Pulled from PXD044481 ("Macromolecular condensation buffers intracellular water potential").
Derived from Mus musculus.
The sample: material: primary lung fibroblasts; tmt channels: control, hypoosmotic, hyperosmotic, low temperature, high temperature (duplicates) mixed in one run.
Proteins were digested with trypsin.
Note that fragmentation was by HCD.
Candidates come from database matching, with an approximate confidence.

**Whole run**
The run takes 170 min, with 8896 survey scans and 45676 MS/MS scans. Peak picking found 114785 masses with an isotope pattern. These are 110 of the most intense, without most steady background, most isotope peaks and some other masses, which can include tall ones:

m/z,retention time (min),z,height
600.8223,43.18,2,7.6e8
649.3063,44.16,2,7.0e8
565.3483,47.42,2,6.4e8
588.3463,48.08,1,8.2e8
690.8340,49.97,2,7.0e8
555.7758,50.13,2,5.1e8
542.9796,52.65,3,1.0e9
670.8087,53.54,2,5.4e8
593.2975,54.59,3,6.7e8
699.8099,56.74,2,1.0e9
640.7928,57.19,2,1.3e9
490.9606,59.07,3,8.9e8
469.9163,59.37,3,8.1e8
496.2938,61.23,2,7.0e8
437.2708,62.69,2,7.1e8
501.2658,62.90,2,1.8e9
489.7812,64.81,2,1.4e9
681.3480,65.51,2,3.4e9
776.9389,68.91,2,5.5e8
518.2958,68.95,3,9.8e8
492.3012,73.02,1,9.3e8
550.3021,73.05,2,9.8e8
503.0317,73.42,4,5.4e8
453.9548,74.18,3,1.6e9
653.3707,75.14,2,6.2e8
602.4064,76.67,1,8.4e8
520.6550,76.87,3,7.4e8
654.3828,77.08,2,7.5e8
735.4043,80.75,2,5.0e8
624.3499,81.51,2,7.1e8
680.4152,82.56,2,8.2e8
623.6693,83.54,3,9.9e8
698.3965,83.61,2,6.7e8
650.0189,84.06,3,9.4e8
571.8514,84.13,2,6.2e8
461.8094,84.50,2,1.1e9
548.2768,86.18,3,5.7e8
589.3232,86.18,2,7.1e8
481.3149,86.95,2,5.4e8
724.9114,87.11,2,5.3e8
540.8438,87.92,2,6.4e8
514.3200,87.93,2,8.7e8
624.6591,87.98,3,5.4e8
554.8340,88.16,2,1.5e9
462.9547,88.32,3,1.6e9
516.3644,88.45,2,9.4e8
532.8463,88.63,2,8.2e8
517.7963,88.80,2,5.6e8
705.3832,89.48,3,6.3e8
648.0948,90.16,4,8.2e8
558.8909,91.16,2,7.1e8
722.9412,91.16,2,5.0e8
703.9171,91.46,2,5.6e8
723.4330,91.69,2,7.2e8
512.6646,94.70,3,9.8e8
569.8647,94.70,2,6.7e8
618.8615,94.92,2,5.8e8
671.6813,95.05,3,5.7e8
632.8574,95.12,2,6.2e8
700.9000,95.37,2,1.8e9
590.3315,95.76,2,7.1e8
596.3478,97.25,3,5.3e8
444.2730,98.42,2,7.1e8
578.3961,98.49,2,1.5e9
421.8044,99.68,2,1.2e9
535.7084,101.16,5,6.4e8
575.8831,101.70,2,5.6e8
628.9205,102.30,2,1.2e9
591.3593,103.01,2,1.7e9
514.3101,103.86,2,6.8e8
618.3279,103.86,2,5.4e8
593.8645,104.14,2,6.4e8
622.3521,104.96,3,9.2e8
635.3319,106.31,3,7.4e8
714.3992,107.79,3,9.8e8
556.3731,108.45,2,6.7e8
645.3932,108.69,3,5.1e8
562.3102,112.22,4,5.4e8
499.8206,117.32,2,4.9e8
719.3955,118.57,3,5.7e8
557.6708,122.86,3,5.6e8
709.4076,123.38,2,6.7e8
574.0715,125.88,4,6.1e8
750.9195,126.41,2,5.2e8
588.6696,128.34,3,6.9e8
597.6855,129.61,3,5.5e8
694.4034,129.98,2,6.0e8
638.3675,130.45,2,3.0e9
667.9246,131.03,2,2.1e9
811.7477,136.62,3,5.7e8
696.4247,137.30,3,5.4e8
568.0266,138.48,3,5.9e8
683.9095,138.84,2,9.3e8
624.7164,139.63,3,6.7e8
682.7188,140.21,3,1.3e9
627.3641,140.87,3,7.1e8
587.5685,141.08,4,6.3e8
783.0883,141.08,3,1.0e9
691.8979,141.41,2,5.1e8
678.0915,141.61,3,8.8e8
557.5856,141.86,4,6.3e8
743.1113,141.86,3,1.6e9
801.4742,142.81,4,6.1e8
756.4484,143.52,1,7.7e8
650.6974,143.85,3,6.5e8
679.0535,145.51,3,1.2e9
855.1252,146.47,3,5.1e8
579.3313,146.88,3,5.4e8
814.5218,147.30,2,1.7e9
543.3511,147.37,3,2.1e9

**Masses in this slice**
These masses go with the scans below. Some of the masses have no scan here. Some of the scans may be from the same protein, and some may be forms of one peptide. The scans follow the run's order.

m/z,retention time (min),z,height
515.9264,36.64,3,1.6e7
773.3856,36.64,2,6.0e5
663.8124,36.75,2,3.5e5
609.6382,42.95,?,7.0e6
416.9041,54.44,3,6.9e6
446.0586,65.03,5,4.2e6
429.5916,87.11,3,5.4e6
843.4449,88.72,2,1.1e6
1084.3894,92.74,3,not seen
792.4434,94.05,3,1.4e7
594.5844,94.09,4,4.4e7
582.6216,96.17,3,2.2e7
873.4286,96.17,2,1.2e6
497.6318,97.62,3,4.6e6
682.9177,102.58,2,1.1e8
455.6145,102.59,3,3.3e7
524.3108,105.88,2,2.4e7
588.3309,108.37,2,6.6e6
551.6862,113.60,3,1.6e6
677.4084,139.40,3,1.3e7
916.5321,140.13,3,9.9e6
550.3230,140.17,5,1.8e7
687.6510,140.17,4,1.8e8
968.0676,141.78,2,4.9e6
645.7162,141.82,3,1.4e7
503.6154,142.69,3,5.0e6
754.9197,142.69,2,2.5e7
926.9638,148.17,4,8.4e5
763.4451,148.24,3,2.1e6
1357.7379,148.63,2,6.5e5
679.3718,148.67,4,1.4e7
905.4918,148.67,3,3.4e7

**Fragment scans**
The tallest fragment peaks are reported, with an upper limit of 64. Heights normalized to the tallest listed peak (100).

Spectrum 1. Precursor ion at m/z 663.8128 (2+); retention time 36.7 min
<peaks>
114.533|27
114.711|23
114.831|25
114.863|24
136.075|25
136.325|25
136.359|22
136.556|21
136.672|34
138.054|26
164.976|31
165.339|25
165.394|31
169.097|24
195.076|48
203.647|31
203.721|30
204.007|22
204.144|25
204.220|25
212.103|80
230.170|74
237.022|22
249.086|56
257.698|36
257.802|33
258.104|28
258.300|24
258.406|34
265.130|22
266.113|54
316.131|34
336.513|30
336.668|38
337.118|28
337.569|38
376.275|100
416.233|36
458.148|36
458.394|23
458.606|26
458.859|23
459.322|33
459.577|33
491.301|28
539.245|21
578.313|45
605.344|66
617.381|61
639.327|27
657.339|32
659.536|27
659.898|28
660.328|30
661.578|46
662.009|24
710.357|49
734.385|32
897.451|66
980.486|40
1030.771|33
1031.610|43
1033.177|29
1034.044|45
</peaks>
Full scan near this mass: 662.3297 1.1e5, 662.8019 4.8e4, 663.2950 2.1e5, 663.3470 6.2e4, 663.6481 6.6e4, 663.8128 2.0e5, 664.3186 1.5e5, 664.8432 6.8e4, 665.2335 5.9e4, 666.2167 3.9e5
Fragment assignments: 376.275 (y1) | 212.103 (b2) | 230.170 (intact tag) | 897.451 (y5) | 605.344 (y3) | 266.113 (b3-NH3) | 195.076 (b2-NH3) | 980.486 (y6-CH4SO) | 316.131 (internal PAM(ox)) | 734.385 (y4) | 491.301 (y2) | 136.075 (imm Y) | 265.130 (b3-H2O)
Best candidate: NPAM(ox)YENDK(tmt)
Probability correct: 99%
Source protein: Cytochrome b-c1 complex subunit 8 (Uqcrq, Q9CQ69)

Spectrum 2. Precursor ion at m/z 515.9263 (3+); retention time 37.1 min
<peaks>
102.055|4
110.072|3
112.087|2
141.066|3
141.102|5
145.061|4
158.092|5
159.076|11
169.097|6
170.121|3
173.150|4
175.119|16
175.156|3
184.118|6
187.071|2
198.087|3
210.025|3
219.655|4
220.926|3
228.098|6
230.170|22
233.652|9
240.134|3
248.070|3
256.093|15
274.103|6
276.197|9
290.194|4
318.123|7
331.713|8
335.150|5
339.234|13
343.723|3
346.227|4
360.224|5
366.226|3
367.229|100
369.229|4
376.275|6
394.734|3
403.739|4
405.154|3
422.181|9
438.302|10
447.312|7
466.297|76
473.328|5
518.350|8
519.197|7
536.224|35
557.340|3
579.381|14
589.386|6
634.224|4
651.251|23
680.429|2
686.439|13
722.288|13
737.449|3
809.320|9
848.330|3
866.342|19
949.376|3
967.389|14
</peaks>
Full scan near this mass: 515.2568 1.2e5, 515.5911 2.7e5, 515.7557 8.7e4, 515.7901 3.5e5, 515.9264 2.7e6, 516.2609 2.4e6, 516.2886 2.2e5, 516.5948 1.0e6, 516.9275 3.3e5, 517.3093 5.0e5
Fragment assignments: 367.229 (b1) | 466.297 (b2) | 536.224 (y4) | 651.251 (y5) | 230.170 (intact tag) | 866.342 (y8) | 175.119 (y1) | 256.093 (internal SAD-H2O) | 579.381 (b3) | 967.389 (y9) | 339.234 (a1) | 722.288 (y6) | 159.076 (internal TG) | 438.302 (a2) | 809.320 (y7) | 422.181 (y3) | 233.652 (b2^2+) | 331.713 (b4-H2O^2+) | 318.123 (y2-NH3) | 519.197 (y4-NH3) | 184.118 (b1^2+) | 274.103 (internal SAD) | 158.092 (y1-NH3) | 335.150 (y2) | 360.224 (b5-H2O^2+) | 634.224 (y5-NH3) | 369.229 (b5^2+) | 290.194 (b3^2+) | 403.739 (b6-H2O^2+) | 145.061 (internal GS) | 949.376 (y9-H2O) | 141.066 (internal TG-H2O) | 848.330 (y8-H2O) | 405.154 (y3-NH3) | 737.449 (b5) | 248.070 (internal SC(cam)) | 110.072 (imm H) | 680.429 (b4) | 187.071 (internal AD) | 112.087 (imm R-NH3)
Best candidate: (tmt)-HVLTGSADNSC(cam)R
Probability correct: 99%
Source protein: Eukaryotic translation initiation factor 3 subunit I (Eif3i, Q9QZD9)

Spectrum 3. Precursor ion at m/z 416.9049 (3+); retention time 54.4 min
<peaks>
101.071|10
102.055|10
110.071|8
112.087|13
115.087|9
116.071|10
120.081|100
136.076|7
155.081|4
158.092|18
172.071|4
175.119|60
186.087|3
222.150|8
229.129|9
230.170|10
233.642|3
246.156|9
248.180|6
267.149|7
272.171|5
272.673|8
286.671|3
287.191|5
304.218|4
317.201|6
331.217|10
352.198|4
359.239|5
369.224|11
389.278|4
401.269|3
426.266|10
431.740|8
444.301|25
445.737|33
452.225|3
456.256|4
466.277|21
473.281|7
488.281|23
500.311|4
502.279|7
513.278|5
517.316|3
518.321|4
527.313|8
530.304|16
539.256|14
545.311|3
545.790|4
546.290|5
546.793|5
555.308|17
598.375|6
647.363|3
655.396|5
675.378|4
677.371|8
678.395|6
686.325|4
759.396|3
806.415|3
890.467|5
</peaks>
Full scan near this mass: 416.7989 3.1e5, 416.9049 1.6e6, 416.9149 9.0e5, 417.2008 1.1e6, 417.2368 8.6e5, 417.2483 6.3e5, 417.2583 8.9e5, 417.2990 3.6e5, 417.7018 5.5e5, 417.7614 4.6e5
Fragment assignments: 120.081 (imm F) | 175.119 (y1) | 445.737 (b6^2+) | 158.092 (y1-NH3) | 555.308 (b3-NH3) | 530.304 (y5) | 112.087 (imm R-NH3) | 102.055 (imm E) | 230.170 (intact tag) | 426.266 (b2-NH3) | 246.156 (y2) | 229.129 (y2-NH3) | 222.150 (b2^2+) | 677.371 (y6) | 502.279 (b7^2+) | 473.281 (y4) | 359.239 (y3) | 513.278 (y5-NH3) | 287.191 (b1) | 890.467 (b6) | 456.256 (y4-NH3) | 172.071 (internal GN) | 286.671 (b3^2+) | 806.415 (y7) | 759.396 (b5-NH3)
Best candidate: (tmt)-GREFGNLAR
Probability correct: 99%
Source protein: Cytochrome b-c1 complex subunit 8 (Uqcrq, Q9CQ69)

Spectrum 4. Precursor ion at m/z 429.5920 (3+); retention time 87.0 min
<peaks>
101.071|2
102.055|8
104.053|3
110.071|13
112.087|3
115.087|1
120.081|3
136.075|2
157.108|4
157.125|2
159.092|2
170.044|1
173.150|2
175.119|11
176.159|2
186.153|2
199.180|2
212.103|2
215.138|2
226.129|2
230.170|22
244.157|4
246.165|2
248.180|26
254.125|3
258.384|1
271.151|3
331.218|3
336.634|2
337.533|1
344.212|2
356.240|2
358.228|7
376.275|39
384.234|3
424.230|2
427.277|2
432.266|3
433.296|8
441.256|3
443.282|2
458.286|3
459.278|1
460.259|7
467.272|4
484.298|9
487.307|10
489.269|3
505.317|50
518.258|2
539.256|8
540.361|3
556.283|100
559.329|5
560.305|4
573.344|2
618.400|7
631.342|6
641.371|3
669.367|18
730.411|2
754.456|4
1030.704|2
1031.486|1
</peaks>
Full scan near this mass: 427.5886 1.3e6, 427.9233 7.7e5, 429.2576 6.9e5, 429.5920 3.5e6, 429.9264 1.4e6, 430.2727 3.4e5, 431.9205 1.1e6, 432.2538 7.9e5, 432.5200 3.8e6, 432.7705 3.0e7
Fragment assignments: 556.283 (b5) | 505.317 (y2) | 376.275 (y1) | 230.170 (intact tag) | 669.367 (b6) | 487.307 (y2-H2O) | 102.055 (imm E) | 539.256 (b5-NH3) | 618.400 (y3) | 244.157 (y2-H2O^2+) | 112.087 (imm R-NH3) | 441.256 (b4) | 271.151 (b2) | 384.234 (b3) | 254.125 (b2-NH3) | 641.371 (a6) | 356.240 (a3) | 424.230 (b4-NH3)
Best candidate: RNLGDLLEK(tmt)
Probability correct: 99%
Source protein: Protein O-glucosyltransferase 3 (Poglut3, G5E897)

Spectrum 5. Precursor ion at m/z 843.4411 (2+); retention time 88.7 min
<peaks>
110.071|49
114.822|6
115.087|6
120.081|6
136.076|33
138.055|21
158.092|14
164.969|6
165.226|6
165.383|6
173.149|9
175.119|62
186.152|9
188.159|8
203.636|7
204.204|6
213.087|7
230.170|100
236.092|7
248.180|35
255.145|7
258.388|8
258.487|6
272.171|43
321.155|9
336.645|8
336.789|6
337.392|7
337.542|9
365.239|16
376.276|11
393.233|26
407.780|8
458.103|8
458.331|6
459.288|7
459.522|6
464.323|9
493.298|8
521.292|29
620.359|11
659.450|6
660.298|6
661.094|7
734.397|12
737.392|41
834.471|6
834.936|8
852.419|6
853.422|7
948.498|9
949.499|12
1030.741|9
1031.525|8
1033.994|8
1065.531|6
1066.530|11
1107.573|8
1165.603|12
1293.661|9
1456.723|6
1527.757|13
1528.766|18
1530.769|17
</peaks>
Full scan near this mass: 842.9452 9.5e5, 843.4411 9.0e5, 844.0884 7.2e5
Fragment assignments: 230.170 (intact tag) | 175.119 (y1) | 737.392 (y7) | 136.076 (imm Y) | 521.292 (b2) | 393.233 (b1) | 365.239 (a1) | 158.092 (y1-NH3) | 1165.603 (y11) | 949.499 (b6) | 1066.530 (y10) | 620.359 (b3) | 321.155 (y2-NH3) | 1293.661 (y12) | 1107.573 (b8) | 834.936 (parent-NH3^2+) | 493.298 (a2) | 834.471 (b5) | 852.419 (y8)
Best candidate: (tmt)-YQVN(deam)VDGTVAAYR
Probability correct: 65%
Source protein: Protein O-glucosyltransferase 3 (Poglut3, G5E897), if the peptide is right

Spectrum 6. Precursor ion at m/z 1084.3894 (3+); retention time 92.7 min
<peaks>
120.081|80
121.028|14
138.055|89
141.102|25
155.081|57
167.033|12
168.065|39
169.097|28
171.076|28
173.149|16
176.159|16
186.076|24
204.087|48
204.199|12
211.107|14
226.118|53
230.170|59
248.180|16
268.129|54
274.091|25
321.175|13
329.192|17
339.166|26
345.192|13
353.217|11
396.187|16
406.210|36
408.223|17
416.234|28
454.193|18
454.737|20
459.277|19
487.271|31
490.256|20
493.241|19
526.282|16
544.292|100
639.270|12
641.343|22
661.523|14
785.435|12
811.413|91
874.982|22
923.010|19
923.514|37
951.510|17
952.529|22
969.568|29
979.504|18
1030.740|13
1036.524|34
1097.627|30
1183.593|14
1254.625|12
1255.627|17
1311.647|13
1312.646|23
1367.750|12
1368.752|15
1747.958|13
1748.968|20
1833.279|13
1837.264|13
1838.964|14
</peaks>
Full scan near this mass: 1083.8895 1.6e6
Fragment assignments: nothing assigned
Best candidate: unidentified

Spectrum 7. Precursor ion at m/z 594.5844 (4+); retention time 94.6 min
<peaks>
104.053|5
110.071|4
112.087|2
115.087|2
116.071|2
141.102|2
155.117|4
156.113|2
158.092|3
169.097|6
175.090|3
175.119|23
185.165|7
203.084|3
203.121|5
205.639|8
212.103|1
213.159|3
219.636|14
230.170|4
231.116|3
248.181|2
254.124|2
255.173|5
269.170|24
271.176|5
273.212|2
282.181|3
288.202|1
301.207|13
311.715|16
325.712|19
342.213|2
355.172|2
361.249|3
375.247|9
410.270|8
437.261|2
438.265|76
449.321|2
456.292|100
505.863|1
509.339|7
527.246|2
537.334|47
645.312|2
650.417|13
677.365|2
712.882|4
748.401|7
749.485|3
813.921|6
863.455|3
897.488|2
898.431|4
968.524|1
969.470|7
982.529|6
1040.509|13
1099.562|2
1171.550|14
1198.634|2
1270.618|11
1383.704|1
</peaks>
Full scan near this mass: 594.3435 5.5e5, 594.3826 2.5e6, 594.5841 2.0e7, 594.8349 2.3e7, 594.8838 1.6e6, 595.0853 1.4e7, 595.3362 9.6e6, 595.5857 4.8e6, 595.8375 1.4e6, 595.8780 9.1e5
Fragment assignments: 456.292 (y4) | 438.265 (b2) | 537.334 (b3) | 269.170 (b3^2+) | 175.119 (y1) | 325.712 (b4^2+) | 219.636 (b2^2+) | 301.207 (b1) | 650.417 (b4) | 375.247 (b5^2+) | 410.270 (a2) | 509.339 (a3) | 185.165 (internal VI-CO) | 748.401 (y14^2+) | 169.097 (internal PA) | 982.529 (y9) | 813.921 (y15^2+) | 203.121 (internal VM-CO) | 104.053 (imm M) | 271.176 (y2-NH3) | 110.071 (imm H) | 712.882 (y13^2+) | 230.170 (intact tag) | 863.455 (y16^2+) | 158.092 (y1-NH3) | 175.090 (internal MA-CO) | 231.116 (internal VM) | 749.485 (b5) | 213.159 (internal VI) | 282.181 (internal PAL) | 203.084 (internal MA) | 273.212 (a1) | 527.246 (internal PNSID) | 112.087 (imm R-NH3) | 677.365 (y12^2+) | 141.102 (internal PA-CO) | 342.213 (y3-NH3) | 288.202 (y2) | 212.103 (internal PN)
Best candidate: (tmt)-AHVIVMAATNRPNSIDPALR
Probability correct: 99%
Source protein: Transitional endoplasmic reticulum ATPase (Vcp, Q01853)

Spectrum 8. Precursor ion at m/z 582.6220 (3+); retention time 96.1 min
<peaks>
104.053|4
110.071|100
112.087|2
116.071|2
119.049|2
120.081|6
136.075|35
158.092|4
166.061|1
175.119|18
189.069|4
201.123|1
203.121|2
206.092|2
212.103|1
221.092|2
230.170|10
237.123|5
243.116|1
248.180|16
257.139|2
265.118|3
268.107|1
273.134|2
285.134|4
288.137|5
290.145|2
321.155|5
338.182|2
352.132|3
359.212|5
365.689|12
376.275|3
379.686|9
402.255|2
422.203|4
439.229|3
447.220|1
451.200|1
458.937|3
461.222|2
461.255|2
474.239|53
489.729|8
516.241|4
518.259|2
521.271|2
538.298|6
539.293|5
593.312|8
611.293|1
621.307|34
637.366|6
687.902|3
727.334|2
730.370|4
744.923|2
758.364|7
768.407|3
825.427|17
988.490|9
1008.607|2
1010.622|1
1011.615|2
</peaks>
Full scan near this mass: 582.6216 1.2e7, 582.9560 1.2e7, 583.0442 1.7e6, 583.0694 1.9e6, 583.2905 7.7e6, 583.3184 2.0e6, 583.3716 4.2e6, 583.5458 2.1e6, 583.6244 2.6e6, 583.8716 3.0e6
Fragment assignments: 110.071 (imm H) | 474.239 (b2) | 136.075 (imm Y) | 621.307 (b3) | 175.119 (y1) | 825.427 (y7) | 230.170 (intact tag) | 988.490 (y8) | 379.686 (b4^2+) | 593.312 (a3) | 489.729 (b6^2+) | 758.364 (b4) | 120.081 (imm F) | 538.298 (y4) | 637.366 (y5) | 288.137 (internal GMV) | 321.155 (y2-NH3) | 237.123 (internal TY-CO) | 359.212 (b1) | 158.092 (y1-NH3) | 285.134 (internal FH) | 422.203 (y3-NH3) | 104.053 (imm M) | 189.069 (internal GM) | 730.370 (a4) | 768.407 (y6) | 439.229 (y3) | 352.132 (internal YGM) | 265.118 (internal TY) | 257.139 (internal FH-CO) | 221.092 (internal YG) | 112.087 (imm R-NH3) | 338.182 (y2) | 521.271 (y4-NH3) | 461.222 (b5^2+) | 201.123 (internal VT) | 451.200 (internal YGMV)
Best candidate: (tmt)-EDFHYGMVVTYR
Probability correct: 99%
Source protein: Complement component receptor 1-like protein (Cr1l, Q64735)

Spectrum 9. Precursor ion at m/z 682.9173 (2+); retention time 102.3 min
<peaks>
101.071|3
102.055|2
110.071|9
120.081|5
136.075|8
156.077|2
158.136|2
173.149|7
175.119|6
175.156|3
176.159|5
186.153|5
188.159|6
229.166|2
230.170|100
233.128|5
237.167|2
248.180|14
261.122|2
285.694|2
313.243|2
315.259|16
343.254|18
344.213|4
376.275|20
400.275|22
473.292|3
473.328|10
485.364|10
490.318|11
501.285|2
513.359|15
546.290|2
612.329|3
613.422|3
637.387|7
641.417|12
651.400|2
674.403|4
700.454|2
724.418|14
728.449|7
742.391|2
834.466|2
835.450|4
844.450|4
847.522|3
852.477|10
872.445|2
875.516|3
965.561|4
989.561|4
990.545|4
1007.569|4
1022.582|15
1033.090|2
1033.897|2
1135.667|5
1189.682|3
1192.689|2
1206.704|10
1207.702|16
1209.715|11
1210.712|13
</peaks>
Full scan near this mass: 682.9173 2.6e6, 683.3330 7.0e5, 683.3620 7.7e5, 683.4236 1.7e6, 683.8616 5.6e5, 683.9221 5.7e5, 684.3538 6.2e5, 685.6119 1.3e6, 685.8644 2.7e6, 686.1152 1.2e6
Fragment assignments: 230.170 (intact tag) | 400.275 (b2) | 376.275 (y1) | 343.254 (b1) | 315.259 (a1) | 1022.582 (y7) | 513.359 (b3) | 724.418 (y4) | 641.417 (b4) | 490.318 (y2) | 852.477 (y5) | 485.364 (a3) | 637.387 (y3) | 728.449 (b5) | 120.081 (imm F) | 989.561 (b7) | 835.450 (y5-NH3) | 674.403 (parent-NH3^2+) | 965.561 (y6) | 847.522 (a6) | 613.422 (a4) | 101.071 (imm Q) | 875.516 (b6) | 473.292 (y2-NH3) | 834.466 (y5-H2O) | 700.454 (a5)
Best candidate: (tmt)-LGIQSFNK(tmt)
Probability correct: 99%
Source protein: Hematopoietic progenitor cell antigen CD34 (Cd34, Q64314)

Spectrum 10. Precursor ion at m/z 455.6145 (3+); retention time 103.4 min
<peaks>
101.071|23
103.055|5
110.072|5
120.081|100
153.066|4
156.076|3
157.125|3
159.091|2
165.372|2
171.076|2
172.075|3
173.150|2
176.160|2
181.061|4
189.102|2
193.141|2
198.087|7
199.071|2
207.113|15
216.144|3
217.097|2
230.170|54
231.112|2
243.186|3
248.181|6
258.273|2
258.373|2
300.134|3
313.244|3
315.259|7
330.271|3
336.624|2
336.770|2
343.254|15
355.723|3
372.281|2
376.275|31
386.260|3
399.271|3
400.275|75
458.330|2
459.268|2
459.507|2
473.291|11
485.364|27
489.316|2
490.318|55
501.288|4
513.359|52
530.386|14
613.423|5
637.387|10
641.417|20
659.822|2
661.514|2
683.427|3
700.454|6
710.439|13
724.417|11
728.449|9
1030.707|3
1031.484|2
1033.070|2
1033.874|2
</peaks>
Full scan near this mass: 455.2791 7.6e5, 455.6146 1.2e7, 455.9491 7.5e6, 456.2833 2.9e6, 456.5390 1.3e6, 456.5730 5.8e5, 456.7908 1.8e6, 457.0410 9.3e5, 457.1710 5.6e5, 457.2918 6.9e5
The same neutral mass as scan 9, at another charge. Recurring here: scan 9's b2, b3, b4, b5, y1, y2, y3 and y4.
Fragment assignments: 120.081 (imm F) | 400.275 (b2) | 490.318 (y2) | 230.170 (intact tag) | 513.359 (b3) | 376.275 (y1) | 485.364 (a3) | 101.071 (imm Q) | 641.417 (b4) | 343.254 (b1) | 710.439 (b5-H2O) | 473.291 (y2-NH3) | 724.417 (y4) | 637.387 (y3) | 728.449 (b5) | 315.259 (a1) | 700.454 (a5) | 613.423 (a4) | 372.281 (a2)
Best candidate: (tmt)-LGIQSFNK(tmt)
Probability correct: 99%
Source protein: Hematopoietic progenitor cell antigen CD34 (Cd34, Q64314)

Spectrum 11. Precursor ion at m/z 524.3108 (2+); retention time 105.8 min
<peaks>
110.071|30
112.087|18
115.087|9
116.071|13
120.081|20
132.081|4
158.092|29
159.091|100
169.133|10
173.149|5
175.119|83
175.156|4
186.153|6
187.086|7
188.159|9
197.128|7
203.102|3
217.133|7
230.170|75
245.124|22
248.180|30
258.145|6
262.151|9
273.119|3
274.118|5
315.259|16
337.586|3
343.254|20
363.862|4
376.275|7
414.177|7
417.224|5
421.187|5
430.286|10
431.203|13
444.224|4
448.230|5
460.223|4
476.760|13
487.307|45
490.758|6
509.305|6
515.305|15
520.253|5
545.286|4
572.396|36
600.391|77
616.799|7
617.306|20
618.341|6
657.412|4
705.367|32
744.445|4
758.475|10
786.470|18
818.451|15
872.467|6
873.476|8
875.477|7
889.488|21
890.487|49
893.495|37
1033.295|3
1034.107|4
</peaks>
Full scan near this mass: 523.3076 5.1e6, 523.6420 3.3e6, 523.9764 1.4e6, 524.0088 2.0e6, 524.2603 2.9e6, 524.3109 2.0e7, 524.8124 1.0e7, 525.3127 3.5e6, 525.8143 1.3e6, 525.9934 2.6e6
Fragment assignments: 159.091 (imm W) | 175.119 (y1) | 600.391 (b4) | 230.170 (intact tag) | 487.307 (b3) | 572.396 (a4) | 705.367 (y6) | 158.092 (y1-NH3) | 245.124 (y2-NH3) | 343.254 (b1) | 112.087 (imm R-NH3) | 786.470 (b5) | 315.259 (a1) | 515.305 (parent-H2O^2+) | 431.203 (y3-NH3) | 758.475 (a5) | 430.286 (b2) | 262.151 (y2) | 258.145 (internal SGL) | 618.341 (y5) | 274.118 (internal WS) | 448.230 (y3) | 444.224 (internal SGLW)
Best candidate: (tmt)-LSGLWSR
Probability correct: 98%
Source protein: Torsin-1A-interacting protein 2 (Tor1aip2, Q8BYU6)

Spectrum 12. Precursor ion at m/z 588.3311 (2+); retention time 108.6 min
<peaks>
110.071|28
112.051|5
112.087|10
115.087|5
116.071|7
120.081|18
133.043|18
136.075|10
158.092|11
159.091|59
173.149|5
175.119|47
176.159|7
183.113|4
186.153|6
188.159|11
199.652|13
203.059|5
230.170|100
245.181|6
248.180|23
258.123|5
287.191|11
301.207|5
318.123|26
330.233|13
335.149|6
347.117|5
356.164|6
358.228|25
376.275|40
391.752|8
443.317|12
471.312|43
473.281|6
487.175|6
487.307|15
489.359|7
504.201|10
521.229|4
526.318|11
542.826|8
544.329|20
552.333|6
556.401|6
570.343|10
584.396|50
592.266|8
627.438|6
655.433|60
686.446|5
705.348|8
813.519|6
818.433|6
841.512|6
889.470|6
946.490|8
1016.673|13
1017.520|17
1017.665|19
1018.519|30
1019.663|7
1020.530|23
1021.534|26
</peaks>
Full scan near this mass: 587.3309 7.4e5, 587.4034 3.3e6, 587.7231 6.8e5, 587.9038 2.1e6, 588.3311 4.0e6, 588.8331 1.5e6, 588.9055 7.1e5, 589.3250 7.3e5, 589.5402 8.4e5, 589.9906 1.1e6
Fragment assignments: 230.170 (intact tag) | 655.433 (b5) | 159.091 (imm W) | 584.396 (b4) | 175.119 (y1) | 471.312 (b3) | 318.123 (y2-NH3) | 358.228 (b2) | 133.043 (imm C(cam)) | 330.233 (a2) | 443.317 (a3) | 158.092 (y1-NH3) | 287.191 (b1) | 112.087 (imm R-NH3) | 504.201 (y3-NH3) | 592.266 (y4) | 705.348 (y5) | 841.512 (b6) | 556.401 (a4) | 335.149 (y2) | 813.519 (a6) | 818.433 (y6) | 889.470 (y7) | 627.438 (a5) | 258.123 (internal AW) | 347.117 (internal WC(cam)) | 521.229 (y3)
Best candidate: (tmt)-GALLAWC(cam)R
Probability correct: 99%
Source protein: MICAL-like protein 1 (Micall1, Q8BGT6)

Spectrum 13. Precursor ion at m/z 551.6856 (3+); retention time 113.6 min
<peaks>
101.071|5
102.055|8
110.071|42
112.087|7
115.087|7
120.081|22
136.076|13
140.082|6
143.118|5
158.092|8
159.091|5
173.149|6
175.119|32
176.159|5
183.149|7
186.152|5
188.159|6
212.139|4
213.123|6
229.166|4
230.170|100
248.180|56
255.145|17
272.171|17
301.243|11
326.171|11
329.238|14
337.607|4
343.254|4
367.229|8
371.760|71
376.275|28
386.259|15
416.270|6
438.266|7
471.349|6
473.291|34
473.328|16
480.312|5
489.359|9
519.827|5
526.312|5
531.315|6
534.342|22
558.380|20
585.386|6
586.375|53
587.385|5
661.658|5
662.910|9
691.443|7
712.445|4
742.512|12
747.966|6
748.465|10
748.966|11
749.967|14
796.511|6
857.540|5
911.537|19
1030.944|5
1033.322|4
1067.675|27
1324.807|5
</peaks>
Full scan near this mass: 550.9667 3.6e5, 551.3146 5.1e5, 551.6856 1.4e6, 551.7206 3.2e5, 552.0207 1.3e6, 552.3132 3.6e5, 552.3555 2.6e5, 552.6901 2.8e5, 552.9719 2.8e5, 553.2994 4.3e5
Fragment assignments: 230.170 (intact tag) | 371.760 (y4^2+) | 586.375 (b4) | 473.291 (b3) | 175.119 (y1) | 1067.675 (y7) | 534.342 (y7^2+) | 558.380 (a4) | 911.537 (b7) | 272.171 (y2) | 255.145 (y2-NH3) | 329.238 (b1) | 742.512 (y4) | 301.243 (a1) | 326.171 (internal PLD) | 662.910 (y10^2+) | 158.092 (y1-NH3) | 691.443 (b9^2+) | 112.087 (imm R-NH3) | 471.349 (internal IK(tmt)) | 416.270 (b2) | 796.511 (b6) | 857.540 (y5) | 1324.807 (y10)
Best candidate: (tmt)-VSGLPLDIK(tmt)PR
Probability correct: 99%
Source protein: RNA-binding protein with multiple splicing (Rbpms, Q9WVB0)

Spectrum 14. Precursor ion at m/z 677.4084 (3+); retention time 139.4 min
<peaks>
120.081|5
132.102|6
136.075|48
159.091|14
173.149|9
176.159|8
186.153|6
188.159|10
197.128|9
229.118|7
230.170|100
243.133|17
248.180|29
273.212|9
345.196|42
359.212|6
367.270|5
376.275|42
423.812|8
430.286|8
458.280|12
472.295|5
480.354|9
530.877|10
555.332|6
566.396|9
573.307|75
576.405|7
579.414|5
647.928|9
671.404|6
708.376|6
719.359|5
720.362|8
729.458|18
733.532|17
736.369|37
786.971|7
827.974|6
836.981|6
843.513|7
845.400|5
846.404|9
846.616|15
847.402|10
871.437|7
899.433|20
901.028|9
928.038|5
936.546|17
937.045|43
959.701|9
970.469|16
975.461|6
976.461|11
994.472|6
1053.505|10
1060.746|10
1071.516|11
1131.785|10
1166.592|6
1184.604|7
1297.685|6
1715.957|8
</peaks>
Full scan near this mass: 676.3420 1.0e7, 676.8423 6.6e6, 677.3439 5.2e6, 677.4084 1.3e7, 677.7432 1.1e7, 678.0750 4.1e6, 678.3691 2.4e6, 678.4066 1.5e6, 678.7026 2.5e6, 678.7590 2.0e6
Fragment assignments: 230.170 (intact tag) | 573.307 (b3) | 136.075 (imm Y) | 376.275 (y1) | 345.196 (b1) | 736.369 (b4) | 899.433 (b5) | 729.458 (y8^2+) | 733.532 (y2) | 970.469 (b6) | 846.616 (y3) | 458.280 (b2) | 1071.516 (b7) | 1131.785 (y6) | 1060.746 (y5) | 530.877 (y5^2+) | 1053.505 (b7-H2O) | 480.354 (y4^2+) | 959.701 (y4) | 566.396 (y6^2+) | 647.928 (y7^2+) | 423.812 (y3^2+) | 430.286 (a2) | 843.513 (y10^2+) | 786.971 (y9^2+) | 229.118 (internal LD) | 871.437 (a5) | 1184.604 (b8) | 708.376 (a4) | 1297.685 (b9) | 1166.592 (b8-H2O) | 671.404 (parent-H2O^3+) | 827.974 (b10^2+) | 367.270 (y2^2+)
Best candidate: (tmt)-DLDYYATLLK(tmt)K(tmt)
Probability correct: 99%
Source protein: AP-1 complex subunit beta-1 (Ap1b1, O35643)

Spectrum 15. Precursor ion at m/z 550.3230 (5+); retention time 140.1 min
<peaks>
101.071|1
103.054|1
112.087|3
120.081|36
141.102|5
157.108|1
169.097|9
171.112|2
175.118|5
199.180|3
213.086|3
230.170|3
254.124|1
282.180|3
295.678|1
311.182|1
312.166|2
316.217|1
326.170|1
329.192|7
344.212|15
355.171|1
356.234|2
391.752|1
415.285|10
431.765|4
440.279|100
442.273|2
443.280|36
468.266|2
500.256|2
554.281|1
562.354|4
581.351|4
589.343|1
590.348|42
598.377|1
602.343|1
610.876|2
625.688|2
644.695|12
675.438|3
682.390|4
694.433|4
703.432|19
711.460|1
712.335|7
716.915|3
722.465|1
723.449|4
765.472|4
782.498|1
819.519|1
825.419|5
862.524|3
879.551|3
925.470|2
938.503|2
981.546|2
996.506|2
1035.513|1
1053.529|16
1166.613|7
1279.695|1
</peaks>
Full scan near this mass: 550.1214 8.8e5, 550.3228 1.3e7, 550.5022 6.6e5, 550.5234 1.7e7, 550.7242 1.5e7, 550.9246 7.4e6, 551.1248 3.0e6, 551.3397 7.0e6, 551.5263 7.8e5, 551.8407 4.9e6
Fragment assignments: 440.279 (y8^2+) | 590.348 (b3) | 443.280 (b2) | 120.081 (imm F) | 703.432 (b4) | 344.212 (b1) | 644.695 (y18^3+) | 415.285 (a2) | 169.097 (internal PA) | 329.192 (y3) | 141.102 (internal PA-CO) | 175.118 (y1) | 562.354 (a3) | 431.765 (y8-NH3^2+) | 581.351 (y5-NH3) | 682.390 (y19^3+) | 694.433 (y6-NH3) | 765.472 (y7-NH3) | 282.180 (internal PAI) | 230.170 (intact tag) | 862.524 (y8-NH3) | 112.087 (imm R-NH3) | 879.551 (y8) | 675.438 (a4) | 716.915 (y13^2+) | 213.086 (internal PD) | 610.876 (y11^2+) | 312.166 (y3-NH3) | 171.112 (internal IG) | 625.688 (y17^3+) | 468.266 (y4-NH3) | 356.234 (y6^2+) | 598.377 (y5) | 326.170 (internal PDI) | 316.217 (a1) | 554.281 (internal PDIID) | 391.752 (y7^2+) | 782.498 (y7) | 711.460 (y6) | 311.182 (y3-H2O) | 157.108 (y1-H2O)
Best candidate: (tmt)-NVFIIGATNRPDIIDPAILRPGR
Probability correct: 99%
Source protein: Transitional endoplasmic reticulum ATPase (Vcp, Q01853)

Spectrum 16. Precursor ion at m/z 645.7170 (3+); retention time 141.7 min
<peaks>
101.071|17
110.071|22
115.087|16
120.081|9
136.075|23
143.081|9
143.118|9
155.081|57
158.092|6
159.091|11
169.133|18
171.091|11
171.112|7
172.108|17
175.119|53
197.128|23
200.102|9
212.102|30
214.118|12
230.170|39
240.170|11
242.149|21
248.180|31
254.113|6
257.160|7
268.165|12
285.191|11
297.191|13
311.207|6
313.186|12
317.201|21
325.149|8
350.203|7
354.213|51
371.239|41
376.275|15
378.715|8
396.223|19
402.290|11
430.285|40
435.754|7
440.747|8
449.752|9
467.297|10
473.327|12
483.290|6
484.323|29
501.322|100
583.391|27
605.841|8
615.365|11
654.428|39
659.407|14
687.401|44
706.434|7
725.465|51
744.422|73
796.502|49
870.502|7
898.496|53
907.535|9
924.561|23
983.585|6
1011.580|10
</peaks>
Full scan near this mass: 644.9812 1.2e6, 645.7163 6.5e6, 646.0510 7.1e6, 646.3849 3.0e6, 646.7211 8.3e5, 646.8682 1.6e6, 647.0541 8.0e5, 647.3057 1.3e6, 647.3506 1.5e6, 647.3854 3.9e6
Fragment assignments: 501.322 (b3) | 744.422 (b5) | 155.081 (internal GP) | 175.119 (y1) | 898.496 (b7) | 354.213 (y3-NH3) | 725.465 (y7) | 796.502 (y8) | 687.401 (b4) | 371.239 (y3) | 430.285 (b2) | 654.428 (y6) | 230.170 (intact tag) | 212.102 (internal GPG) | 484.323 (y4) | 583.391 (y5) | 924.561 (y9) | 197.128 (internal PV) | 242.149 (internal LQ) | 317.201 (b1) | 396.223 (internal PGLQ) | 169.133 (internal PV-CO) | 101.071 (imm Q) | 172.108 (internal QA-CO) | 115.087 (internal AA-CO) | 659.407 (a4) | 268.165 (internal PGL) | 473.327 (a3) | 313.186 (internal LQA) | 214.118 (internal AAA) | 159.091 (imm W) | 402.290 (a2) | 1011.580 (b8) | 467.297 (y4-NH3) | 200.102 (internal QA) | 143.081 (internal AA) | 143.118 (internal GL-CO) | 907.535 (y9-NH3) | 257.160 (y2-NH3) | 171.112 (internal GL) | 870.502 (a7) | 158.092 (y1-NH3) | 983.585 (a8)
Best candidate: (tmt)-SLAWGPGLQAAAVLPVR
Probability correct: 99%
Source protein: Protein O-glucosyltransferase 3 (Poglut3, G5E897)

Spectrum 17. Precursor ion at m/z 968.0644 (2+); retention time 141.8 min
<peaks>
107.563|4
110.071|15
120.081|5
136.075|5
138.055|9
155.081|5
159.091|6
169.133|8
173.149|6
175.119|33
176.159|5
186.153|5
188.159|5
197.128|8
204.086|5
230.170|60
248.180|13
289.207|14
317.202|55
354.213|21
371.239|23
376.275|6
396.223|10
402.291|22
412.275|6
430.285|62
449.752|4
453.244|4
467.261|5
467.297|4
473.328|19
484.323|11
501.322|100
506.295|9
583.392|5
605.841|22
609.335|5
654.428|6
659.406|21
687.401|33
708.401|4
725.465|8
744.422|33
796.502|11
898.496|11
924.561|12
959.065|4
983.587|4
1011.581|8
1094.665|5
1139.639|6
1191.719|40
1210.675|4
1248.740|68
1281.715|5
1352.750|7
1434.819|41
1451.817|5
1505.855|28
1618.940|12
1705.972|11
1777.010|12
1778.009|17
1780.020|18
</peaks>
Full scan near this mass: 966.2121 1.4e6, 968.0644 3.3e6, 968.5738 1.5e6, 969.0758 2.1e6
The same neutral mass as scan 16, in a different charge state and at about the same time. The peaks in common include that scan's y1, y3, y4, y5, y6, y7, y8 and y9.
Fragment assignments: 501.322 (b3) | 1248.740 (y13) | 430.285 (b2) | 230.170 (intact tag) | 317.202 (b1) | 1434.819 (y14) | 1191.719 (y12) | 687.401 (b4) | 744.422 (b5) | 175.119 (y1) | 1505.855 (y15) | 371.239 (y3) | 402.291 (a2) | 659.406 (a4) | 354.213 (y3-NH3) | 473.328 (a3) | 289.207 (a1) | 1618.940 (y16) | 924.561 (y9) | 484.323 (y4) | 796.502 (y8) | 898.496 (b7) | 396.223 (internal PGLQ) | 197.128 (internal PV) | 1011.581 (b8) | 725.465 (y7) | 169.133 (internal PV-CO) | 1352.750 (b12) | 412.275 (b2-H2O) | 654.428 (y6) | 1139.639 (b9) | 159.091 (imm W) | 155.081 (internal GP) | 1281.715 (b11) | 1451.817 (b13) | 1094.665 (y11) | 583.392 (y5) | 467.261 (internal PGLQA) | 467.297 (y4-NH3) | 983.587 (a8) | 1210.675 (b10) | 959.065 (parent-H2O^2+)
Best candidate: (tmt)-SLAWGPGLQAAAVLPVR
Probability correct: 90%
Source protein: Protein O-glucosyltransferase 3 (Poglut3, G5E897)

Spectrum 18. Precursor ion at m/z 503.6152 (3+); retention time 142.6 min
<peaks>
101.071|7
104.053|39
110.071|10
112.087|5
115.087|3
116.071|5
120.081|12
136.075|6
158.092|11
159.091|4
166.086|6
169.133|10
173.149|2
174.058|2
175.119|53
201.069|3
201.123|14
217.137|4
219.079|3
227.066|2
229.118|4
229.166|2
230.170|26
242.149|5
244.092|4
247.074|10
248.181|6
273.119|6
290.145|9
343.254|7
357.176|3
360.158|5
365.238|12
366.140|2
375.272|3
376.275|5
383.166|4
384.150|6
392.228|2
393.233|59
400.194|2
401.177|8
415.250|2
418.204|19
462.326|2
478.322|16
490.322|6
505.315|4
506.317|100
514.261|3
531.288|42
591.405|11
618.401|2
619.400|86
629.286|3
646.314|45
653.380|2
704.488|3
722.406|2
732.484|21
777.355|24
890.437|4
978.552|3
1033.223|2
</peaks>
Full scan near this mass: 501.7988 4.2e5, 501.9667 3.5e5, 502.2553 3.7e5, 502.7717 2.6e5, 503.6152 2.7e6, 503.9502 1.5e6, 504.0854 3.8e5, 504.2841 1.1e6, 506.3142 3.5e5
Fragment assignments: 506.317 (b2) | 619.400 (b3) | 393.233 (b1) | 175.119 (y1) | 646.314 (y5) | 531.288 (y4) | 104.053 (imm M) | 230.170 (intact tag) | 777.355 (y6) | 732.484 (b4) | 418.204 (y3) | 478.322 (a2) | 201.123 (internal DL-CO) | 365.238 (a1) | 591.405 (a3) | 158.092 (y1-NH3) | 247.074 (internal MD) | 290.145 (y2) | 401.177 (y3-NH3) | 101.071 (imm Q) | 273.119 (y2-NH3) | 136.075 (imm Y) | 360.158 (internal LMD) | 242.149 (internal LQ) | 112.087 (imm R-NH3) | 229.118 (internal DL) | 890.437 (y7) | 244.092 (internal QD) | 978.552 (b6) | 704.488 (a4) | 629.286 (y5-NH3) | 357.176 (internal DLQ) | 219.079 (internal MD-CO) | 514.261 (y4-NH3) | 400.194 (y3-H2O)
Best candidate: (tmt)-YLLLMDLQDR
Probability correct: 99%
Source protein: NADP-dependent malic enzyme (Me1, P06801)

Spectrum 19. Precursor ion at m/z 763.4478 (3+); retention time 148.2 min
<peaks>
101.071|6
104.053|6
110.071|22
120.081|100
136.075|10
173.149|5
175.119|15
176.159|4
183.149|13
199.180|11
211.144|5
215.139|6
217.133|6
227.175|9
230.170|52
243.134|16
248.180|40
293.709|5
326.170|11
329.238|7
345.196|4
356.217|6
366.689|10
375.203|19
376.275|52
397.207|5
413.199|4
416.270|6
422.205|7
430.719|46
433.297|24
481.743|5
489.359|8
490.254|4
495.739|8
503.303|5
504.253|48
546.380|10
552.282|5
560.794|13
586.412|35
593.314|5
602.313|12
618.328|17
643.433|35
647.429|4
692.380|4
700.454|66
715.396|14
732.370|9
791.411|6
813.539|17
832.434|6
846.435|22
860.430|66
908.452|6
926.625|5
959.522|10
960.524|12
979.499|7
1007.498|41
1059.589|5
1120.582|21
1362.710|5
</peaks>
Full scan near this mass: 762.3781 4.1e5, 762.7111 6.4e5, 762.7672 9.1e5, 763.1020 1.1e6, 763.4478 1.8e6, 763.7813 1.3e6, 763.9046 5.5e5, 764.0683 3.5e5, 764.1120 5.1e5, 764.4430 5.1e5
Fragment assignments: 120.081 (imm F) | 700.454 (y5) | 860.430 (b6) | 376.275 (y1) | 230.170 (intact tag) | 1007.498 (b7) | 586.412 (y3) | 643.433 (y4) | 1120.582 (b8) | 813.539 (y6) | 618.328 (b4) | 243.134 (internal LE) | 183.149 (internal PL-CO) | 199.180 (internal LL-CO) | 732.370 (b5) | 227.175 (internal LL) | 489.359 (y2) | 979.499 (a7) | 329.238 (b1) | 416.270 (b2) | 356.217 (internal LLE) | 101.071 (imm Q) | 832.434 (a6) | 215.139 (internal LE-CO) | 293.709 (y3^2+) | 503.303 (b3) | 1362.710 (b10) | 926.625 (y7) | 211.144 (internal PL)
Best candidate: (tmt)-VSSDNQFLLELIGGPLK(tmt)
Probability correct: 99%
Source protein: Thrombospondin-2 (Thbs2, Q03350)
Further peaks fit a co-eluting peptide: (tmt)-WADLMLVAPLDANTLGK(tmt) (3+), giving 433.297 (y2) | 546.380 (y3) | 602.313 (b3) | 647.429 (y4) | 715.396 (b4) | 846.435 (b5) | 959.522 (b6)

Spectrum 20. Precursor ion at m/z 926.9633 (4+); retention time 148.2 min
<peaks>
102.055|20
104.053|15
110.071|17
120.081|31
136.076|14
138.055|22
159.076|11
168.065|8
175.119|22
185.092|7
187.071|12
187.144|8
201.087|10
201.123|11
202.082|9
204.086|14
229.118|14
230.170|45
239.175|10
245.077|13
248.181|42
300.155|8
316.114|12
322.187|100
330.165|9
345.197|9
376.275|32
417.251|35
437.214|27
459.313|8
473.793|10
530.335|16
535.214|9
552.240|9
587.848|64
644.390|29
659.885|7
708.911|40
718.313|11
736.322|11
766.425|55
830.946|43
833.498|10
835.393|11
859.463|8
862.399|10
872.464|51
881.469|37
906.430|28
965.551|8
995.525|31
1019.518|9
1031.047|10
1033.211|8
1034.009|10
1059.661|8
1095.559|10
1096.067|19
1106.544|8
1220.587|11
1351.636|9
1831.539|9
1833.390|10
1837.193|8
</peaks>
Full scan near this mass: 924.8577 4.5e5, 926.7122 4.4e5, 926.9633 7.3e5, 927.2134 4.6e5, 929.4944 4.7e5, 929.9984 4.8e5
Fragment assignments: 322.187 (y2) | 587.848 (b6^2+) | 766.425 (b9^2+) | 872.464 (b11-H2O^2+) | 230.170 (intact tag) | 830.946 (b10^2+) | 708.911 (b8^2+) | 881.469 (b11^2+) | 417.251 (b3^2+) | 120.081 (imm F) | 995.525 (b13^2+) | 644.390 (b7^2+) | 437.214 (y3) | 175.119 (y1) | 102.055 (imm E) | 1096.067 (b15^2+ isotope) | 530.335 (b5^2+) | 104.053 (imm M) | 229.118 (internal DL) | 245.077 (internal ED) | 187.071 (internal DA) | 316.114 (internal DAE) | 201.123 (internal SL) | 159.076 (internal DA-CO) | 833.498 (b3) | 1095.559 (b15^2+) | 473.793 (b4^2+) | 1031.047 (b14^2+) | 201.087 (internal AE) | 202.082 (internal NS) | 330.165 (internal TID) | 1351.636 (y12-CH4SO) | 552.240 (y4) | 535.214 (y4-NH3) | 300.155 (internal IDA) | 1059.661 (b5)
Best candidate: (tmt)-K(tmt)MDLIDLEDETIDAEVM(ox)NSLAVTMDDFR via the M+1 peak
Probability correct: 70%
Not ruled out: (tmt)-K(tmt)MDLIDLEDETIDAEVMNSLAVTM(ox)DDFR via the M+1 peak, 25%
The fragments leave the site open.
Source protein: Transitional endoplasmic reticulum ATPase (Vcp, Q01853)

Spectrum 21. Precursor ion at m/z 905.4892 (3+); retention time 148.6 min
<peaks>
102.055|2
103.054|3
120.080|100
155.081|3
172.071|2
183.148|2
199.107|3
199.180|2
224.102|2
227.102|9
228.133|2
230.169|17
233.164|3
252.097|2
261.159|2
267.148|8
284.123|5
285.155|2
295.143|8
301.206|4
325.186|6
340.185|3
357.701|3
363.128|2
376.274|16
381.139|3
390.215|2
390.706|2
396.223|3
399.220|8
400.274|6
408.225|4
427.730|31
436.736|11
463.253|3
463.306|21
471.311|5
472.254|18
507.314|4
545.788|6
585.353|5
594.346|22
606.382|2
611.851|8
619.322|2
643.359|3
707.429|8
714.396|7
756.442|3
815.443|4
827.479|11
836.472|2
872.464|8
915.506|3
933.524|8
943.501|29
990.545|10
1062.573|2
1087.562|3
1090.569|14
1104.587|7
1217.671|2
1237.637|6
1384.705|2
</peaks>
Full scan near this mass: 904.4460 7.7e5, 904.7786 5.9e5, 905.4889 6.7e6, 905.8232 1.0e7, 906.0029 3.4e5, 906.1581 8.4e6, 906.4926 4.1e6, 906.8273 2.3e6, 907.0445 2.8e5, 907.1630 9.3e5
Fragment assignments: 120.080 (imm F) | 943.501 (b8) | 594.346 (y3) | 463.306 (y2) | 230.169 (intact tag) | 376.274 (y1) | 1090.569 (b9) | 990.545 (y7) | 227.102 (internal PE) | 933.524 (y6) | 872.464 (b7) | 267.148 (internal FF-CO) | 707.429 (y4) | 295.143 (internal FF) | 1104.587 (y8) | 714.396 (b5) | 400.274 (b2) | 1237.637 (b10) | 471.311 (b3) | 585.353 (b4) | 284.123 (internal GPE) | 815.443 (b6) | 301.206 (b1) | 408.225 (internal FFL) | 233.164 (internal FL-CO) | 1087.562 (y8-NH3) | 199.107 (internal PE-CO) | 915.506 (y6-H2O) | 340.185 (internal PEI) | 155.081 (internal GP) | 1384.705 (b11) | 1217.671 (y9) | 261.159 (internal FL) | 1062.573 (a9) | 172.071 (internal NG) | 228.133 (internal IN) | 285.155 (internal VAN) | 102.055 (imm E) | 836.472 (y5)
Best candidate: (tmt)-AVANETGAFFFLINGPEIMSK(tmt)
Probability correct: 99%
Source protein: Transitional endoplasmic reticulum ATPase (Vcp, Q01853)

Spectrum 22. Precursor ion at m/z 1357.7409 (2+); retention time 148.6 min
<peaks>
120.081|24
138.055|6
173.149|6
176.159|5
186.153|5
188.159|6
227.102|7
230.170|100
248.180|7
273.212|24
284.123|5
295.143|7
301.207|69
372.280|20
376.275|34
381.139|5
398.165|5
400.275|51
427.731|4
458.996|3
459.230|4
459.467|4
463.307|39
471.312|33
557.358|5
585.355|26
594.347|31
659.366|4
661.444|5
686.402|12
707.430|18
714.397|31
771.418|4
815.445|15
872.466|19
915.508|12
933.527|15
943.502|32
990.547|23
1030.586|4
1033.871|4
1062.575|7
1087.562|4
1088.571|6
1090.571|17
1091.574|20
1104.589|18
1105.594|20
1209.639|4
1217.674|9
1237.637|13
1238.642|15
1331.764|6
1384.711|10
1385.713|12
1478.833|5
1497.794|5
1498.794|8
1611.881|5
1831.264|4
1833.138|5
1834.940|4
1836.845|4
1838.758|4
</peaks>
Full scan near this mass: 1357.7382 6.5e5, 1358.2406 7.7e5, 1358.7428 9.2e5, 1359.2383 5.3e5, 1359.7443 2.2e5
Same neutral mass as scan 21, at another charge and at about the same time. Recurring here: that scan's y1, y2, y3, y4, y6, y7, y8 and y9.
Fragment assignments: 230.170 (intact tag) | 301.207 (b1) | 400.275 (b2) | 463.307 (y2) | 376.275 (y1) | 471.312 (b3) | 943.502 (b8) | 714.397 (b5) | 594.347 (y3) | 585.355 (b4) | 273.212 (a1) | 120.081 (imm F) | 990.547 (y7) | 1091.574 (b9 isotope) | 372.280 (a2) | 1105.594 (y8 isotope) | 872.466 (b7) | 1104.589 (y8) | 707.430 (y4) | 1090.571 (b9) | 933.527 (y6) | 815.445 (b6) | 1238.642 (b10 isotope) | 1237.637 (b10) | 915.508 (y6-H2O) | 686.402 (a5) | 1385.713 (b11 isotope) | 1384.711 (b11) | 1217.674 (y9) | 1498.794 (b12 isotope) | 1062.575 (a9) | 227.102 (internal PE) | 295.143 (internal FF) | 1088.571 (y8-NH3 isotope) | 557.358 (a4) | 1497.794 (b12) | 284.123 (internal GPE) | 398.165 (internal NGPE) | 1209.639 (a10) | 1087.562 (y8-NH3)
Best candidate: (tmt)-AVANETGAFFFLINGPEIMSK(tmt)
Probability correct: 90%
Source protein: Transitional endoplasmic reticulum ATPase (Vcp, Q01853)

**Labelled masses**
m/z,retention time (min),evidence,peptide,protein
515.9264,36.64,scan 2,(tmt)-HVLTGSADNSC(cam)R,Eif3i
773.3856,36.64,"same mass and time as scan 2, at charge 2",(tmt)-HVLTGSADNSC(cam)R,Eif3i
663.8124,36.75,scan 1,NPAM(ox)YENDK(tmt),Uqcrq
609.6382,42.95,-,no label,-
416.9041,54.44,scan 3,(tmt)-GREFGNLAR,Uqcrq
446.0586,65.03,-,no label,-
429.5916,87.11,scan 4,RNLGDLLEK(tmt),Poglut3
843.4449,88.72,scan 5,(tmt)-YQVN(deam)VDGTVAAYR (uncertain),"Poglut3, if the peptide is right"
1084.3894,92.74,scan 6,no label,-
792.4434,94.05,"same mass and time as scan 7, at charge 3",(tmt)-AHVIVMAATNRPNSIDPALR,Vcp
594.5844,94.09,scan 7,(tmt)-AHVIVMAATNRPNSIDPALR,Vcp
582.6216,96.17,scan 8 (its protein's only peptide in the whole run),(tmt)-EDFHYGMVVTYR,Cr1l (rests on one peptide)
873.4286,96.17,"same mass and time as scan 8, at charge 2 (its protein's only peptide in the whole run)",(tmt)-EDFHYGMVVTYR,Cr1l (rests on one peptide)
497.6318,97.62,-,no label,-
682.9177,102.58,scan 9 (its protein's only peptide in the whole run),(tmt)-LGIQSFNK(tmt),Cd34 (rests on one peptide)
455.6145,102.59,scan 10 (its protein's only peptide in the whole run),(tmt)-LGIQSFNK(tmt),Cd34 (rests on one peptide)
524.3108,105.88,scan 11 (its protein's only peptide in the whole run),(tmt)-LSGLWSR,Tor1aip2 (rests on one peptide)
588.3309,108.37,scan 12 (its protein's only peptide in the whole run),(tmt)-GALLAWC(cam)R,Micall1 (rests on one peptide)
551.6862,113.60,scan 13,(tmt)-VSGLPLDIK(tmt)PR,Rbpms
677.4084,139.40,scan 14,(tmt)-DLDYYATLLK(tmt)K(tmt),Ap1b1
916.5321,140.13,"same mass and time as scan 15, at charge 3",(tmt)-NVFIIGATNRPDIIDPAILRPGR,Vcp
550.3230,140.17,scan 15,(tmt)-NVFIIGATNRPDIIDPAILRPGR,Vcp
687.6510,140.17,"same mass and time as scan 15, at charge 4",(tmt)-NVFIIGATNRPDIIDPAILRPGR,Vcp
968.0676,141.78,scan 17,(tmt)-SLAWGPGLQAAAVLPVR,Poglut3
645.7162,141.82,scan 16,(tmt)-SLAWGPGLQAAAVLPVR,Poglut3
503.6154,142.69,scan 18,(tmt)-YLLLMDLQDR,Me1
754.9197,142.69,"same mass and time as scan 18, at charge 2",(tmt)-YLLLMDLQDR,Me1
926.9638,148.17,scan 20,(tmt)-K(tmt)MDLIDLEDETIDAEVM(ox)NSLAVTMDDFR via the M+1 peak (site uncertain),Vcp
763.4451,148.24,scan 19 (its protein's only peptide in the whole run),(tmt)-VSSDNQFLLELIGGPLK(tmt),Thbs2 (rests on one peptide)
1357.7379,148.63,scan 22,(tmt)-AVANETGAFFFLINGPEIMSK(tmt),Vcp
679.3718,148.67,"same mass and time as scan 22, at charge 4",(tmt)-AVANETGAFFFLINGPEIMSK(tmt),Vcp
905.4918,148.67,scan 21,(tmt)-AVANETGAFFFLINGPEIMSK(tmt),Vcp

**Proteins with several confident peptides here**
- Scans 1 and 3: 2 peptides of Cytochrome b-c1 complex subunit 8 (Uqcrq, Q9CQ69). These scans cover residues 2-10 and 74-82 of its 82 residues.
- Scans 4, 16 and 17: 2 peptides of Protein O-glucosyltransferase 3 (Poglut3, G5E897). These scans cover residues 27-43 and 414-422 of its 503 residues. Scan 5 may belong here too.
- Scans 7, 15, 20, 21 and 22: 4 peptides of Transitional endoplasmic reticulum ATPase (Vcp, Q01853). These scans cover residues 257-277, 339-358, 426-453 and 616-638 of its 806 residues.